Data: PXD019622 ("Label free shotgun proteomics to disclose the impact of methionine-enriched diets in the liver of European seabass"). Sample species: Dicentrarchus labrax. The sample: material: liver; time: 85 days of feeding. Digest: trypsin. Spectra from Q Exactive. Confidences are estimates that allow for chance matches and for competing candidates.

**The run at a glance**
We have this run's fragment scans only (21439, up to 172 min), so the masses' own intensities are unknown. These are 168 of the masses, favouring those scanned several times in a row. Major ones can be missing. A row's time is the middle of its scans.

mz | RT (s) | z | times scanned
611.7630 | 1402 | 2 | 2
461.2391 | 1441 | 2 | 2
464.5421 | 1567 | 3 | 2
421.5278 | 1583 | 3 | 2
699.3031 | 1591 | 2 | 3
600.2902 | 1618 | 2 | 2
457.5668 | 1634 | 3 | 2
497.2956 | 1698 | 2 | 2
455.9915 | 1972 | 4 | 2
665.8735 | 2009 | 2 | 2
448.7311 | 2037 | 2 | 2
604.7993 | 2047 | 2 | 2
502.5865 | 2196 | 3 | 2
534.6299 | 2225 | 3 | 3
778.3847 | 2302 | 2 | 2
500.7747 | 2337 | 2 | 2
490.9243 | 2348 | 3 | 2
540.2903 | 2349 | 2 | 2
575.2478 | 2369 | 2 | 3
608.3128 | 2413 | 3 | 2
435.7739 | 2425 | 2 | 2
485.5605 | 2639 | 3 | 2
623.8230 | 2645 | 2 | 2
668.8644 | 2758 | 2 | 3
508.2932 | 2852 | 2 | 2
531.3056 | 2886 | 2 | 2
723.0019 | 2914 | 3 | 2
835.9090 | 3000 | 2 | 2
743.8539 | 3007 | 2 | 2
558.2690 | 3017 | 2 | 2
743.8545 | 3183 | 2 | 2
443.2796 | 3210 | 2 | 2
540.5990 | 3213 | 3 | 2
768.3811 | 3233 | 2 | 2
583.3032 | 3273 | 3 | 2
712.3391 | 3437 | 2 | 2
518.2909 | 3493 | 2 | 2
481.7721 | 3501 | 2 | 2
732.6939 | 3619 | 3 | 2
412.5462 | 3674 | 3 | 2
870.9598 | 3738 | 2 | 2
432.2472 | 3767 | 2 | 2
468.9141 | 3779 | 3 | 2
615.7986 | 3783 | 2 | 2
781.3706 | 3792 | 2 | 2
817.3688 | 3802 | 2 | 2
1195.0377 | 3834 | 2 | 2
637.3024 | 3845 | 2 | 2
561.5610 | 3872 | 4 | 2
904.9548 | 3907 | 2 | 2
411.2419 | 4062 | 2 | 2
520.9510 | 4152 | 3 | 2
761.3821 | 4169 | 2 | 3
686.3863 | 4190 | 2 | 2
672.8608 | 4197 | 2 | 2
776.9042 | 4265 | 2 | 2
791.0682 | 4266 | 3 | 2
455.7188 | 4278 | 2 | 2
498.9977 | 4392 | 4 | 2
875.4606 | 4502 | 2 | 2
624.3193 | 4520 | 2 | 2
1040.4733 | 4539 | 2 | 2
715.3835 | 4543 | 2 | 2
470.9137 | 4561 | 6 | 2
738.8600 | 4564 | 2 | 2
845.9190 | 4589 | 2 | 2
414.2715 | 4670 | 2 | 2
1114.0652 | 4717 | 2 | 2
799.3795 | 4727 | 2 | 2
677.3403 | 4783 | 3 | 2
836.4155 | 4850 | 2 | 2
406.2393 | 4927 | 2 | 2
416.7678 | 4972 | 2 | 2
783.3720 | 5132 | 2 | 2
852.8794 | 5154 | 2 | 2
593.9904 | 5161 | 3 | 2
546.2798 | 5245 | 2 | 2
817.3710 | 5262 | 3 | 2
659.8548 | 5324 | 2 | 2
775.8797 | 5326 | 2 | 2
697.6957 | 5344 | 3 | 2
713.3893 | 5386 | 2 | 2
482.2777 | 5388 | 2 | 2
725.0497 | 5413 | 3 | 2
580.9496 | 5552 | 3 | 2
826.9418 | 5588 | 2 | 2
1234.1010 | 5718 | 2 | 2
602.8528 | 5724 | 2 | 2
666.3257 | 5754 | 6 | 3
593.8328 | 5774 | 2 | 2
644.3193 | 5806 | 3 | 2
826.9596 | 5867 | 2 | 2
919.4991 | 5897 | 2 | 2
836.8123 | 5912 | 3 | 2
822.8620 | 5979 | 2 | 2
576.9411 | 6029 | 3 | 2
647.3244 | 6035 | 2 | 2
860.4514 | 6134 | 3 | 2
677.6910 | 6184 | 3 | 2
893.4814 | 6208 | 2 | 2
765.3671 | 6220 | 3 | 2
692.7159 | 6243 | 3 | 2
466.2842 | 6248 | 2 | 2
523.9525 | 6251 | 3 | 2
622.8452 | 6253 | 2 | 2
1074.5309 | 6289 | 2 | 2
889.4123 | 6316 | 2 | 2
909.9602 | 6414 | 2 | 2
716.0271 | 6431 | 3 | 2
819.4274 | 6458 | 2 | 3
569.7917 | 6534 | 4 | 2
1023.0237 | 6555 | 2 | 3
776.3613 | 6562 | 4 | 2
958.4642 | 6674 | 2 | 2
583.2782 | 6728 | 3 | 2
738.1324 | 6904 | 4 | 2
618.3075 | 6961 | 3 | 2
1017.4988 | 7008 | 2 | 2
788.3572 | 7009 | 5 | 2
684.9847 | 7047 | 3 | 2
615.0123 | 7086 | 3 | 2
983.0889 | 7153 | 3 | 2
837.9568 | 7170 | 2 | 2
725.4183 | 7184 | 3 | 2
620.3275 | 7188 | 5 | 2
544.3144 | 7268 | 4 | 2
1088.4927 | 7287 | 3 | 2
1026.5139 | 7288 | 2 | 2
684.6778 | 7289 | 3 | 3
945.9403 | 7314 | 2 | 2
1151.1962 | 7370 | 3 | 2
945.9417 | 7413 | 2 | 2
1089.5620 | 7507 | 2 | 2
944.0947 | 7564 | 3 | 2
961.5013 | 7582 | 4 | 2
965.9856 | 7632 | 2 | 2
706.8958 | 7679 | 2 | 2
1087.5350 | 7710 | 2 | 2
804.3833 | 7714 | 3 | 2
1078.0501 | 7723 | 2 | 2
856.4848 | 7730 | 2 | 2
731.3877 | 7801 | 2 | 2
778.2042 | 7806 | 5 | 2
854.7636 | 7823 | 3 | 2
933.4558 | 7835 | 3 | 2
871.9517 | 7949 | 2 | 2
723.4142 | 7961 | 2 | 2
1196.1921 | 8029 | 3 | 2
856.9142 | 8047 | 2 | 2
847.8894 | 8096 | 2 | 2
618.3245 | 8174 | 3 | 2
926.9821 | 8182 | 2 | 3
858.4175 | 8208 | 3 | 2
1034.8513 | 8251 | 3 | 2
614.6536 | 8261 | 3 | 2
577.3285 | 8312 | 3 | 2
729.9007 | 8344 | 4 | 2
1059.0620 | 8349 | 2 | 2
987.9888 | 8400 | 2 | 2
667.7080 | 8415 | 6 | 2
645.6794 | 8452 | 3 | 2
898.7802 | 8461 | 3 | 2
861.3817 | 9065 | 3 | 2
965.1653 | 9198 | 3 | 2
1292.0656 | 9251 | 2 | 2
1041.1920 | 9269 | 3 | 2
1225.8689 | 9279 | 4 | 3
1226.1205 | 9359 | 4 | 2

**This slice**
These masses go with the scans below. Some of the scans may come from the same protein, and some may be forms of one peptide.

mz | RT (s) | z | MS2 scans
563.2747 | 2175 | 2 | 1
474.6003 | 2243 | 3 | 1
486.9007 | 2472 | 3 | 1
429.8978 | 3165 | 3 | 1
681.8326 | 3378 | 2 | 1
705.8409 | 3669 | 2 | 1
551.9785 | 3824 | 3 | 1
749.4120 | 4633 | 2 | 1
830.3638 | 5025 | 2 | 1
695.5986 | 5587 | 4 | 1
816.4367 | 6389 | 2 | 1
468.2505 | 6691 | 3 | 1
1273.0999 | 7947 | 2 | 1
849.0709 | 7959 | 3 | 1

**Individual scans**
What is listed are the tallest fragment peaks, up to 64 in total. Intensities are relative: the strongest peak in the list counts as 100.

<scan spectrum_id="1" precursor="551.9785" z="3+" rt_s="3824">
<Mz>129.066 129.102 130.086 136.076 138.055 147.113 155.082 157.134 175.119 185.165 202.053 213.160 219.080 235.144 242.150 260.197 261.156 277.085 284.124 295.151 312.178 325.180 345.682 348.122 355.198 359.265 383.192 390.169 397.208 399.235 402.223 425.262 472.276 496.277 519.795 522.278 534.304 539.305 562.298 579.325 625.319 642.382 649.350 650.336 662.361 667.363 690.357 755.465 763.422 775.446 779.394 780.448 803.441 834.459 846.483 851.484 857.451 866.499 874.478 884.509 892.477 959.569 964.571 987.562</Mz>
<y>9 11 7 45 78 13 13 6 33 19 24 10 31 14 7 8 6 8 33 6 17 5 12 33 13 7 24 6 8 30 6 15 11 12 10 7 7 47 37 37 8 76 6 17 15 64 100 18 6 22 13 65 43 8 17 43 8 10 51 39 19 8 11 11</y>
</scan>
Best candidate: RLEYQLALQNLHR
Posterior probability: 99%
Assignments: 175.119 [y1+], 312.178 [y2+], 425.262 [y3+], 539.305 [y4+], 667.363 [y5+], 780.448 [y6+], 851.484 [y7+], 964.571 [y8+], 399.235 [b3+], 562.298 [b4+], 690.357 [b5+], 345.682 [b5++], 803.441 [b6+], 402.223 [b6++], 874.478 [b7+], 987.562 [b8+], 295.151 [y2-NH3+], 522.278 [y4-NH3+], 650.336 [y5-NH3+], 763.422 [y6-NH3+], 834.459 [y7-NH3+], 857.451 [b7-NH3+], 534.304 [a4+], 662.361 [a5+], 775.446 [a6+], 846.483 [a7+], 959.569 [a8+], 242.150 [int QL], 136.076 [Imm-Y]

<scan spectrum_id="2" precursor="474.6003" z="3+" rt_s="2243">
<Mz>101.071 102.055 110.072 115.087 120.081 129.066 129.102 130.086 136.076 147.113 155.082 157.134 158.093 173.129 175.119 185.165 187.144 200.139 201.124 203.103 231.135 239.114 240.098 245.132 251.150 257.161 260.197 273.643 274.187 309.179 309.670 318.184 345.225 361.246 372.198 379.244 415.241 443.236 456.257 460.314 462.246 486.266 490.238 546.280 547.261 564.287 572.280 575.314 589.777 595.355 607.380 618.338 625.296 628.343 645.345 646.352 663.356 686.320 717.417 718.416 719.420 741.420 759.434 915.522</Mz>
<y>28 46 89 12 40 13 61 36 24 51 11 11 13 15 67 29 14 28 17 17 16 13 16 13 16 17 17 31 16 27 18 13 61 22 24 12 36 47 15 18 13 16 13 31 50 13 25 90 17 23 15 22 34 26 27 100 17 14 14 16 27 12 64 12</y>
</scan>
Best candidate: QQLHGVLATEAVR
Posterior probability: 99%
Assignments: 175.119 [y1+], 274.187 [y2+], 345.225 [y3+], 575.314 [y5+], 646.352 [y6+], 759.434 [y7+], 915.522 [y9+], 564.287 [b5+], 663.356 [b6+], 158.093 [y1-NH3+], 257.161 [y2-NH3+], 456.257 [y4-H2O+], 628.343 [y6-H2O+], 741.420 [y7-H2O+], 239.114 [b2-H2O+], 240.098 [b2-NH3+], 490.238 [b4-NH3+], 245.132 [b4-H2O++], 546.280 [b5-H2O+], 547.261 [b5-NH3+], 273.643 [b5-H2O++], 645.345 [b6-H2O+], 415.241 [b8-H2O++], 101.071 [a1+], 251.150 [int LH], 102.055 [Imm-E], 110.072 [Imm-H]

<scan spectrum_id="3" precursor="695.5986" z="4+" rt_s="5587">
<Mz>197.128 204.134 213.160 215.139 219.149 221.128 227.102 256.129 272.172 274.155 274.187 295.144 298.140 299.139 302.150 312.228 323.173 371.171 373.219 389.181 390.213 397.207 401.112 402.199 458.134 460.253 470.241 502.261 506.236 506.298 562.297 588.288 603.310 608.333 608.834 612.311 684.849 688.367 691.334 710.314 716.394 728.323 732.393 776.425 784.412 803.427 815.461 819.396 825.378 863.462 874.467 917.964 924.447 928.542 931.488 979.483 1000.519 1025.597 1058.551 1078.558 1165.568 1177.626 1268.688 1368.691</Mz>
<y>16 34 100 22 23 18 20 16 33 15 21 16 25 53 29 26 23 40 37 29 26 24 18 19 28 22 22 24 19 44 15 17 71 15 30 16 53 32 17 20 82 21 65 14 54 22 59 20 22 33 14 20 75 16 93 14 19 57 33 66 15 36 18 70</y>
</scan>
Best candidate: YYGTKDPVPGFSVPAAEHSTITAWGK
Posterior probability: 90%
Assignments: 204.134 [y2+], 390.213 [y3+], 562.297 [y5+], 776.425 [y7+], 863.462 [y8+], 1000.519 [y9+], 1368.691 [y13+], 684.849 [y13++], 728.323 [b6+], 825.378 [b7+], 924.447 [b8+], 710.314 [b6-H2O+], 299.139 [a2+], 302.150 [int PGF], 389.181 [int PGFS], 402.199 [int GTKD], 506.236 [int PAAEH]
Probably co-isolated: KYPAEVIQEPLVLTEPTR, 3+, precursor 695.05. Ions: 373.219 [y3+], 460.253 [b4+], 502.261 [y4+], 603.310 [y5+], 688.367 [b6+], 716.394 [y6+], 815.461 [y7+], 928.542 [y8+], 1025.597 [y9+], 1058.551 [b9+], 1268.688 [b11+]

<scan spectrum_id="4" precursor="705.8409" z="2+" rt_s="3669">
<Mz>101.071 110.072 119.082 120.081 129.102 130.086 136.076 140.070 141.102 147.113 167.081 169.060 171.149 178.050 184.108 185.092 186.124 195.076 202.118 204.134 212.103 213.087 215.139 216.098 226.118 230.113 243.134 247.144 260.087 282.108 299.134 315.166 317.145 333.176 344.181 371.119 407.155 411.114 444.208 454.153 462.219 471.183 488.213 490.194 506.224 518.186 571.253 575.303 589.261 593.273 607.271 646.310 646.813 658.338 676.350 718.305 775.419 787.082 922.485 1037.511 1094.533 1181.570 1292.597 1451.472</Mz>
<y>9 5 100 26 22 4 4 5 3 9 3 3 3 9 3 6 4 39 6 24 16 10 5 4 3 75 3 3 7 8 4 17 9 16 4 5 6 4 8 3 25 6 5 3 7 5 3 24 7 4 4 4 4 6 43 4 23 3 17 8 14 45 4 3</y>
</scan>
Best candidate: TQSGDFVTLEEGK
Posterior probability: 99%
Assignments: 147.113 [y1+], 204.134 [y2+], 333.176 [y3+], 462.219 [y4+], 575.303 [y5+], 676.350 [y6+], 775.419 [y7+], 922.485 [y8+], 1037.511 [y9+], 1094.533 [y10+], 1181.570 [y11+], 230.113 [b2+], 317.145 [b3+], 129.102 [y1-H2O+], 130.086 [y1-NH3+], 186.124 [y2-H2O+], 315.166 [y3-H2O+], 444.208 [y4-H2O+], 658.338 [y6-H2O+], 1292.597 [y12-NH3+], 646.310 [y12-H2O++], 212.103 [b2-H2O+], 213.087 [b2-NH3+], 299.134 [b3-H2O+], 471.183 [b5-H2O+], 718.305 [b7-NH3+], 202.118 [a2+], 215.139 [int TL], 216.098 [int QS], 243.134 [int LE], 247.144 [int FV], 260.087 [int SGD], 344.181 [int TLE], 407.155 [int SGDF], 101.071 [Imm-Q], 120.081 [Imm-F], 646.813 [y12-H2O++ iso1]

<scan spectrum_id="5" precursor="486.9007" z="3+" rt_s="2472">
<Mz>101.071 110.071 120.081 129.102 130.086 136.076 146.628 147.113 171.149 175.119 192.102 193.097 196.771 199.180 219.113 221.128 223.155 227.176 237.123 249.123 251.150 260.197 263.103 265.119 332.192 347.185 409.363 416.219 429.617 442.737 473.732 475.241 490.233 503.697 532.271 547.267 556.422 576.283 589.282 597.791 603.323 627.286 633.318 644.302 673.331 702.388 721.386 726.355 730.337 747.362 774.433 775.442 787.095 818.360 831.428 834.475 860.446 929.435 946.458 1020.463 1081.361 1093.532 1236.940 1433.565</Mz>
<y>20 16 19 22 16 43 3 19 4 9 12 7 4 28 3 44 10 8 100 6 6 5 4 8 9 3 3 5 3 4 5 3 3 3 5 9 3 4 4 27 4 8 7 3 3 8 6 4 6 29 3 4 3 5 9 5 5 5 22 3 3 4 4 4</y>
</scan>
Best candidate: TYTFDEVRDNAK
Posterior probability: 99%
Assignments: 147.113 [y1+], 332.192 [y3+], 603.323 [y5+], 702.388 [y6+], 831.428 [y7+], 416.219 [y7++], 946.458 [y8+], 473.732 [y8++], 1093.532 [y9+], 547.267 [y9++], 597.791 [y10++], 265.119 [b2+], 129.102 [y1-H2O+], 130.086 [y1-NH3+], 929.435 [y8-NH3+], 589.282 [y10-NH3++], 237.123 [a2+], 221.128 [int TF-CO], 249.123 [int TF], 263.103 [int FD], 120.081 [Imm-F], 136.076 [Imm-Y]

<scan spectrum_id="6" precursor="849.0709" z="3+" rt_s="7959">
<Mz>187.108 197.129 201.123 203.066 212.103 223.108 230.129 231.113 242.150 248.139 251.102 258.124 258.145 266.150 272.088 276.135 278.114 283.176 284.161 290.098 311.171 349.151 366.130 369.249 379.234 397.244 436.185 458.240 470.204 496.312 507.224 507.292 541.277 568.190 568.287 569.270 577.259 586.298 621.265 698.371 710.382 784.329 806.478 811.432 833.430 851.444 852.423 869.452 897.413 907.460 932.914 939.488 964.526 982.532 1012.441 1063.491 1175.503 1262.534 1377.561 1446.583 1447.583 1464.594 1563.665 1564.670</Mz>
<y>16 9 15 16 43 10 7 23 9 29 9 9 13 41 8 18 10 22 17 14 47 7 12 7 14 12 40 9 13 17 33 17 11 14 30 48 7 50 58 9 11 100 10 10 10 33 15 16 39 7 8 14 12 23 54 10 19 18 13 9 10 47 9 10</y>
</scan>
Best candidate: QFPNVPVSIVSDSYDIYNAC[+57.0215]EK
Posterior probability: 99%
Assignments: 436.185 [y3+], 507.224 [y4+], 621.265 [y5+], 784.329 [y6+], 897.413 [y7+], 1012.441 [y8+], 1175.503 [y9+], 1262.534 [y10+], 1377.561 [y11+], 1464.594 [y12+], 1563.665 [y13+], 276.135 [b2+], 586.298 [b5+], 869.452 [b8+], 982.532 [b9+], 258.145 [y2-H2O+], 1446.583 [y12-H2O+], 258.124 [b2-H2O+], 470.204 [b4-NH3+], 568.287 [b5-H2O+], 569.270 [b5-NH3+], 851.444 [b8-H2O+], 852.423 [b8-NH3+], 964.526 [b9-H2O+], 248.139 [a2+], 187.108 [int VS], 197.129 [int VP], 201.123 [int SI], 203.066 [int SD], 212.103 [int PN], 223.108 [int SY-CO], 251.102 [int SY], 266.150 [int PVS-H2O], 272.088 [int SDS-H2O], 278.114 [int YN], 284.161 [int PVS], 290.098 [int SDS], 311.171 [int PNV], 349.151 [int YNA], 366.130 [int DSY], 397.244 [int PVSI], 458.240 [int FPNV], 496.312 [int PVSIV], 507.292 [int PNVPV], 1447.583 [y12-H2O+ iso1], 1564.670 [y13+ iso1]

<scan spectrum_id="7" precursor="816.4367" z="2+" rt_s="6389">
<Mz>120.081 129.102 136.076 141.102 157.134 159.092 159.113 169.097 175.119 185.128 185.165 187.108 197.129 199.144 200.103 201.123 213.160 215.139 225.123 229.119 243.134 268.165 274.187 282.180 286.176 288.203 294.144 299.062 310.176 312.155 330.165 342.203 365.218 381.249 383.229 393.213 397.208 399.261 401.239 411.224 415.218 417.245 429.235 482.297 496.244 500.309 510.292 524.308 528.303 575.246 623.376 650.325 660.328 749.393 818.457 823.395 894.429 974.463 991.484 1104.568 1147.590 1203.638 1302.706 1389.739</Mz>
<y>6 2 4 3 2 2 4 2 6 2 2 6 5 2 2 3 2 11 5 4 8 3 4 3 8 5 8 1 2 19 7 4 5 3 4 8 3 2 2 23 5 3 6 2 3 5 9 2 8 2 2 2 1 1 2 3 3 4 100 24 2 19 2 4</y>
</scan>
Best candidate: ELSVVIPAYNEELR
Posterior probability: 99%
Assignments: 175.119 [y1+], 288.203 [y2+], 417.245 [y3+], 660.328 [y5+], 823.395 [y6+], 894.429 [y7+], 991.484 [y8+], 496.244 [y8++], 1104.568 [y9+], 1203.638 [y10+], 1302.706 [y11+], 1389.739 [y12+], 243.134 [b2+], 330.165 [b3+], 429.235 [b4+], 528.303 [b5+], 974.463 [y8-NH3+], 225.123 [b2-H2O+], 312.155 [b3-H2O+], 411.224 [b4-H2O+], 510.292 [b5-H2O+], 623.376 [b6-H2O+], 215.139 [a2+], 401.239 [a4+], 500.309 [a5+], 141.102 [int PA-CO], 159.113 [int SV-CO], 169.097 [int PA], 185.165 [int VI-CO], 187.108 [int SV], 199.144 [int VV], 201.123 [int LS], 213.160 [int VI], 268.165 [int SVV-H2O], 282.180 [int IPA], 286.176 [int SVV], 381.249 [int VIPA], 399.261 [int LSVV], 575.246 [int PAYNE], 136.076 [Imm-Y]

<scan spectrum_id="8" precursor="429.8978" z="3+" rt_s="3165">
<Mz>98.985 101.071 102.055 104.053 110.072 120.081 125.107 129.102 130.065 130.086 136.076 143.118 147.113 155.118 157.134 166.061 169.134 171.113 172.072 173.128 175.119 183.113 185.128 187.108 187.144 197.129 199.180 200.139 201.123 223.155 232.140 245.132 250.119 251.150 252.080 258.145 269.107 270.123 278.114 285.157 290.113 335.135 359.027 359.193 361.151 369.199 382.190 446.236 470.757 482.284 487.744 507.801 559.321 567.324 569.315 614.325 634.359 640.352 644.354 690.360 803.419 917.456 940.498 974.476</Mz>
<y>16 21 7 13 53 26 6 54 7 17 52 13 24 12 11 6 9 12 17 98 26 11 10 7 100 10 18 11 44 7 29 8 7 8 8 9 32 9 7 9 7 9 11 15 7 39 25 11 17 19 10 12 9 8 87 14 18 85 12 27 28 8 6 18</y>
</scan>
Best candidate: TIMHLMINNAK via the M+2 peak
Posterior probability: 99%
Assignments: 147.113 [y1+], 446.236 [y4+], 559.321 [y5+], 690.360 [y6+], 940.498 [y8+], 470.757 [y8++], 129.102 [y1-H2O+], 130.086 [y1-NH3+], 200.139 [y2-H2O+], 201.123 [y2-NH3+], 197.129 [b2-H2O+], 187.144 [a2+], 382.190 [int IMH], 104.053 [Imm-M], 110.072 [Imm-H]

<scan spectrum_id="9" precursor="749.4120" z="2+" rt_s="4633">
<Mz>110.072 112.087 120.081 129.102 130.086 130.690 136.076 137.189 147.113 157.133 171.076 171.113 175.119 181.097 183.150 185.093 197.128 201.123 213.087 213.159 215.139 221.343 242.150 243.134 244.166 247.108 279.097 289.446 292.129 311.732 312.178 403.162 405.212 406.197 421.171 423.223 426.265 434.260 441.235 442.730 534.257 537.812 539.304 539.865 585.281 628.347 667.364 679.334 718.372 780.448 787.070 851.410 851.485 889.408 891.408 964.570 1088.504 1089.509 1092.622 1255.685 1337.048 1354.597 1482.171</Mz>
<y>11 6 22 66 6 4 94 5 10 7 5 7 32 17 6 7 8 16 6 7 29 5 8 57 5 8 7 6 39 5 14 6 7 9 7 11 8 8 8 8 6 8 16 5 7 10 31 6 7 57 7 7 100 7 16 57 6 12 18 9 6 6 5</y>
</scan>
Compared with scan 1, the neutral mass is about 156.10 Da lighter. Shared peaks include scan 1's y1+, y2+, y4+, y5+, y6+, y7+ and y8+. Shifted by that mass: that scan's b3+ to 243.134 (b2+ here), b4+ to 406.197 (b3+ here), b5+ to 534.257 (b4+ here), b7+ to 718.372 (b6+ here).
Best candidate: LEYQLALQNLHR
Posterior probability: 99%
Assignments: 175.119 [y1+], 312.178 [y2+], 539.304 [y4+], 667.364 [y5+], 780.448 [y6+], 851.485 [y7+], 964.570 [y8+], 1092.622 [y9+], 1255.685 [y10+], 628.347 [y10++], 243.134 [b2+], 406.197 [b3+], 534.257 [b4+], 718.372 [b6+], 215.139 [a2+], 242.150 [int QL], 292.129 [int YQ], 403.162 [int EYQ-H2O], 405.212 [int YQL], 421.171 [int EYQ], 110.072 [Imm-H], 112.087 [Imm-R-NH3], 136.076 [Imm-Y]

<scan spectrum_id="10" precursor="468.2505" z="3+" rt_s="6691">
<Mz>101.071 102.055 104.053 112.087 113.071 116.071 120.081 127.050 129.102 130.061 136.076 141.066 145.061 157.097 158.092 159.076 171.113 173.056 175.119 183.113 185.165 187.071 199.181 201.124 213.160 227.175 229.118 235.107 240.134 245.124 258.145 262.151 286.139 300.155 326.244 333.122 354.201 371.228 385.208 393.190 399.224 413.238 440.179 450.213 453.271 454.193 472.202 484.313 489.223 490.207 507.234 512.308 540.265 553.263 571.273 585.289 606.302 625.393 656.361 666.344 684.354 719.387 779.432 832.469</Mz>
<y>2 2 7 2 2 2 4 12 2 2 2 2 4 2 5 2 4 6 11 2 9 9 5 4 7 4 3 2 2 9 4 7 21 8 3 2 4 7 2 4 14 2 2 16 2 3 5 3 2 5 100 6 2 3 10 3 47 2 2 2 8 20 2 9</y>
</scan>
Best candidate: GDIGEVLLVGGMSR
Posterior probability: 99%
Assignments: 175.119 [y1+], 262.151 [y2+], 393.190 [y3+], 450.213 [y4+], 507.234 [y5+], 606.302 [y6+], 719.387 [y7+], 832.469 [y8+], 173.056 [b2+], 286.139 [b3+], 472.202 [b5+], 571.273 [b6+], 684.354 [b7+], 158.092 [y1-NH3+], 245.124 [y2-NH3+], 489.223 [y5-H2O+], 490.207 [y5-NH3+], 454.193 [b5-H2O+], 553.263 [b6-H2O+], 666.344 [b7-H2O+], 779.432 [b8-H2O+], 145.061 [a2+], 258.145 [a3+], 656.361 [a7+], 129.102 [int VG-CO], 157.097 [int VG], 159.076 [int GE-CO], 171.113 [int IG], 185.165 [int VL-CO], 187.071 [int GE], 199.181 [int LL-CO], 201.124 [int DI-CO], 213.160 [int VL], 227.175 [int LL], 229.118 [int DI], 300.155 [int IGE], 326.244 [int VLL], 333.122 [int GGMS], 399.224 [int IGEV], 102.055 [Imm-E], 104.053 [Imm-M], 112.087 [Imm-R-NH3]

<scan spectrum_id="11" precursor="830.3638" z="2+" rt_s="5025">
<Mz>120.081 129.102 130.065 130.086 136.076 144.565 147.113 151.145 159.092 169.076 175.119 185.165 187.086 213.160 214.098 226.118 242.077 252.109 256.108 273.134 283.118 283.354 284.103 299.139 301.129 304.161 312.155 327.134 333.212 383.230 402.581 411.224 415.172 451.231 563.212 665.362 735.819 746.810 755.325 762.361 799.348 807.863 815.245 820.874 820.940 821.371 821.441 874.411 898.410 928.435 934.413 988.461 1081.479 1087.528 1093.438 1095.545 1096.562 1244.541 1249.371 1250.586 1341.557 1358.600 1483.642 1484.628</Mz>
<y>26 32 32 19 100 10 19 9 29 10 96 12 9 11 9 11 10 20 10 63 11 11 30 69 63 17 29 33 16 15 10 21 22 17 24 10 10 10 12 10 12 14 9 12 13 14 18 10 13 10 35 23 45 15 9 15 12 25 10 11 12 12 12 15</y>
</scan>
Best candidate: NWNYFGDNEADSVK via the M+1 peak
Posterior probability: 90%
Assignments: 147.113 [y1+], 333.212 [y3+], 762.361 [y7+], 934.413 [y9+], 1081.479 [y10+], 1244.541 [y11+], 301.129 [b2+], 415.172 [b3+], 129.102 [y1-H2O+], 130.086 [y1-NH3+], 1341.557 [y12-NH3+], 283.118 [b2-H2O+], 284.103 [b2-NH3+], 273.134 [a2+], 120.081 [Imm-F], 136.076 [Imm-Y], 159.092 [Imm-W]

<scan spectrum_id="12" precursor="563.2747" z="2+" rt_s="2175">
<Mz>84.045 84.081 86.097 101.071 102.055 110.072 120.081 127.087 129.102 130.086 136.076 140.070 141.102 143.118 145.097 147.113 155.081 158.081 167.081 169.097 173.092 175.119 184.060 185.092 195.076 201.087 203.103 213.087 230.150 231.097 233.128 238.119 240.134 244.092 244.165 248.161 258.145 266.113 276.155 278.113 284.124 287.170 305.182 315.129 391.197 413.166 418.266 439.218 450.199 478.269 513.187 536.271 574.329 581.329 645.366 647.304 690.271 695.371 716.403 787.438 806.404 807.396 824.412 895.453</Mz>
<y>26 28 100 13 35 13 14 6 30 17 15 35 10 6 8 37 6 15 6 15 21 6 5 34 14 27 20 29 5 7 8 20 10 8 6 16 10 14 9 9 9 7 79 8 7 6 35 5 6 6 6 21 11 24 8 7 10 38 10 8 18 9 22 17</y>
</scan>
Best candidate: ETAENYLGTK
Posterior probability: 99%
Assignments: 147.113 [y1+], 248.161 [y2+], 305.182 [y3+], 418.266 [y4+], 581.329 [y5+], 695.371 [y6+], 824.412 [y7+], 895.453 [y8+], 231.097 [b2+], 129.102 [y1-H2O+], 130.086 [y1-NH3+], 230.150 [y2-H2O+], 287.170 [y3-H2O+], 806.404 [y7-H2O+], 213.087 [b2-H2O+], 284.124 [b3-H2O+], 413.166 [b4-H2O+], 690.271 [b6-H2O+], 102.055 [a1+], 203.103 [a2+], 145.097 [int TA-CO], 155.081 [int TA-H2O], 173.092 [int TA], 201.087 [int AE], 244.092 [int EN], 278.113 [int NY], 315.129 [int AEN], 391.197 [int NYL], 84.045 [Imm-E-H2O], 84.081 [Imm-K-NH3], 86.097 [Imm-L/I], 136.076 [Imm-Y]

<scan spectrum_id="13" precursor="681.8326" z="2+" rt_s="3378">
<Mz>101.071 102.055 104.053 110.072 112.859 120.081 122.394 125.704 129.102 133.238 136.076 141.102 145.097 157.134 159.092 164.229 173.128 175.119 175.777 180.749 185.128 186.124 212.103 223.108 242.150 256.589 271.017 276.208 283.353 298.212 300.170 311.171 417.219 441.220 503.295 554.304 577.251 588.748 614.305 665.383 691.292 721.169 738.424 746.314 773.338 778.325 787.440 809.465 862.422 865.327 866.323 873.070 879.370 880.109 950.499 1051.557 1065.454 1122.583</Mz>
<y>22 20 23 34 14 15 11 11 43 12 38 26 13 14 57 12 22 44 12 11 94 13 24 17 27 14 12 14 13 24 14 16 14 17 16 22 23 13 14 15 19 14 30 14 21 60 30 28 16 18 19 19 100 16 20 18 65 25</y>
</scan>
Best candidate: IAIWTSNC[+57.0215]QNR
Posterior probability: 99%
Assignments: 175.119 [y1+], 417.219 [y3+], 577.251 [y4+], 691.292 [y5+], 778.325 [y6+], 879.370 [y7+], 1065.454 [y8+], 185.128 [b2+], 298.212 [b3+], 157.134 [a2+], 101.071 [Imm-Q], 159.092 [Imm-W]

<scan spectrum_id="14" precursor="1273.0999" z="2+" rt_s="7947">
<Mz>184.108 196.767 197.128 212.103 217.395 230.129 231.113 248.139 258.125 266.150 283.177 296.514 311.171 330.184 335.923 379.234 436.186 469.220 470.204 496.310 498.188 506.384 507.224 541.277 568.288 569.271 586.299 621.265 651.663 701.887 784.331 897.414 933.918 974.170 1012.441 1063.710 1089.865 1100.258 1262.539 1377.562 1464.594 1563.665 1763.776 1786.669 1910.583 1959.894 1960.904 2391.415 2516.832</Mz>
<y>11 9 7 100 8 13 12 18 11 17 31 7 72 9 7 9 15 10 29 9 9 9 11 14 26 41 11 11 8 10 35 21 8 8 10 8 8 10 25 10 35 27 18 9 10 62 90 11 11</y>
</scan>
The same neutral mass as scan 6, at another charge and at about the same time. Recurring here: that scan's y5+, y6+, y7+, y8+, y10+, y11+, y12+ and y13+.
Best candidate: QFPNVPVSIVSDSYDIYNAC[+57.0215]EK
Posterior probability: 99%
Assignments: 436.186 [y3+], 507.224 [y4+], 621.265 [y5+], 784.331 [y6+], 897.414 [y7+], 1012.441 [y8+], 1262.539 [y10+], 1377.562 [y11+], 1464.594 [y12+], 1563.665 [y13+], 1763.776 [y15+], 1959.894 [y17+], 586.299 [b5+], 258.125 [b2-H2O+], 469.220 [b4-H2O+], 470.204 [b4-NH3+], 568.288 [b5-H2O+], 569.271 [b5-NH3+], 248.139 [a2+], 184.108 [int PN-CO], 197.128 [int VP], 212.103 [int PN], 311.171 [int PNV], 496.310 [int PVSIV], 1960.904 [y17+ iso1]

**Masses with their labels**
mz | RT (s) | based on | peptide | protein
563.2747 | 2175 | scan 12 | ETAENYLGTK | hspa9
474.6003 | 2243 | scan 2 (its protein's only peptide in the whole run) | QQLHGVLATEAVR | slc25a51b (rests on one peptide)
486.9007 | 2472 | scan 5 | TYTFDEVRDNAK | nampt1
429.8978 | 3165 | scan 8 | TIMHLMINNAK via the M+2 peak | dnm2a
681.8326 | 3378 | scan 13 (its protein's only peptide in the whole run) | IAIWTSNC[+57.0215]QNR | Eukaryotic translation initiation factor 4E family member 1c (A0A8P4KQ57) (rests on one peptide)
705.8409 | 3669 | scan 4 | TQSGDFVTLEEGK | nampt1
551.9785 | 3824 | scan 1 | RLEYQLALQNLHR | atp5pb
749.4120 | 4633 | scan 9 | LEYQLALQNLHR | atp5pb
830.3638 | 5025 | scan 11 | NWNYFGDNEADSVK via the M+1 peak | dnajc2
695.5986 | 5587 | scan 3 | YYGTKDPVPGFSVPAAEHSTITAWGK | nampt1
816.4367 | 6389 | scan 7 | ELSVVIPAYNEELR | dolichyl-phosphate beta-glucosyltransferase (A0A8C4E2J0)
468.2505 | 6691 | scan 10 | GDIGEVLLVGGMSR | hspa9
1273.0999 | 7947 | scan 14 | QFPNVPVSIVSDSYDIYNAC[+57.0215]EK | nampt1
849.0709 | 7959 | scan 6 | QFPNVPVSIVSDSYDIYNAC[+57.0215]EK | nampt1

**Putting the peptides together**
- Scans 1 and 9: 2 peptides of ATP synthase subunit b (atp5pb, A0A8C4I1W6). These scans cover residues 192-204 of its 252 residues.
- Scans 3, 4, 5, 6 and 14: 4 peptides of Nicotinamide phosphoribosyltransferase (nampt1, A0A8C4IQ39). These scans cover residues 229-254, 267-288, 434-446 and 469-480 of its 491 residues.
- Scans 10 and 12: 2 peptides of Stress-70 protein, mitochondrial (hspa9, A0A8C4HGC6). These scans cover residues 176-185 and 378-391 of its 685 residues.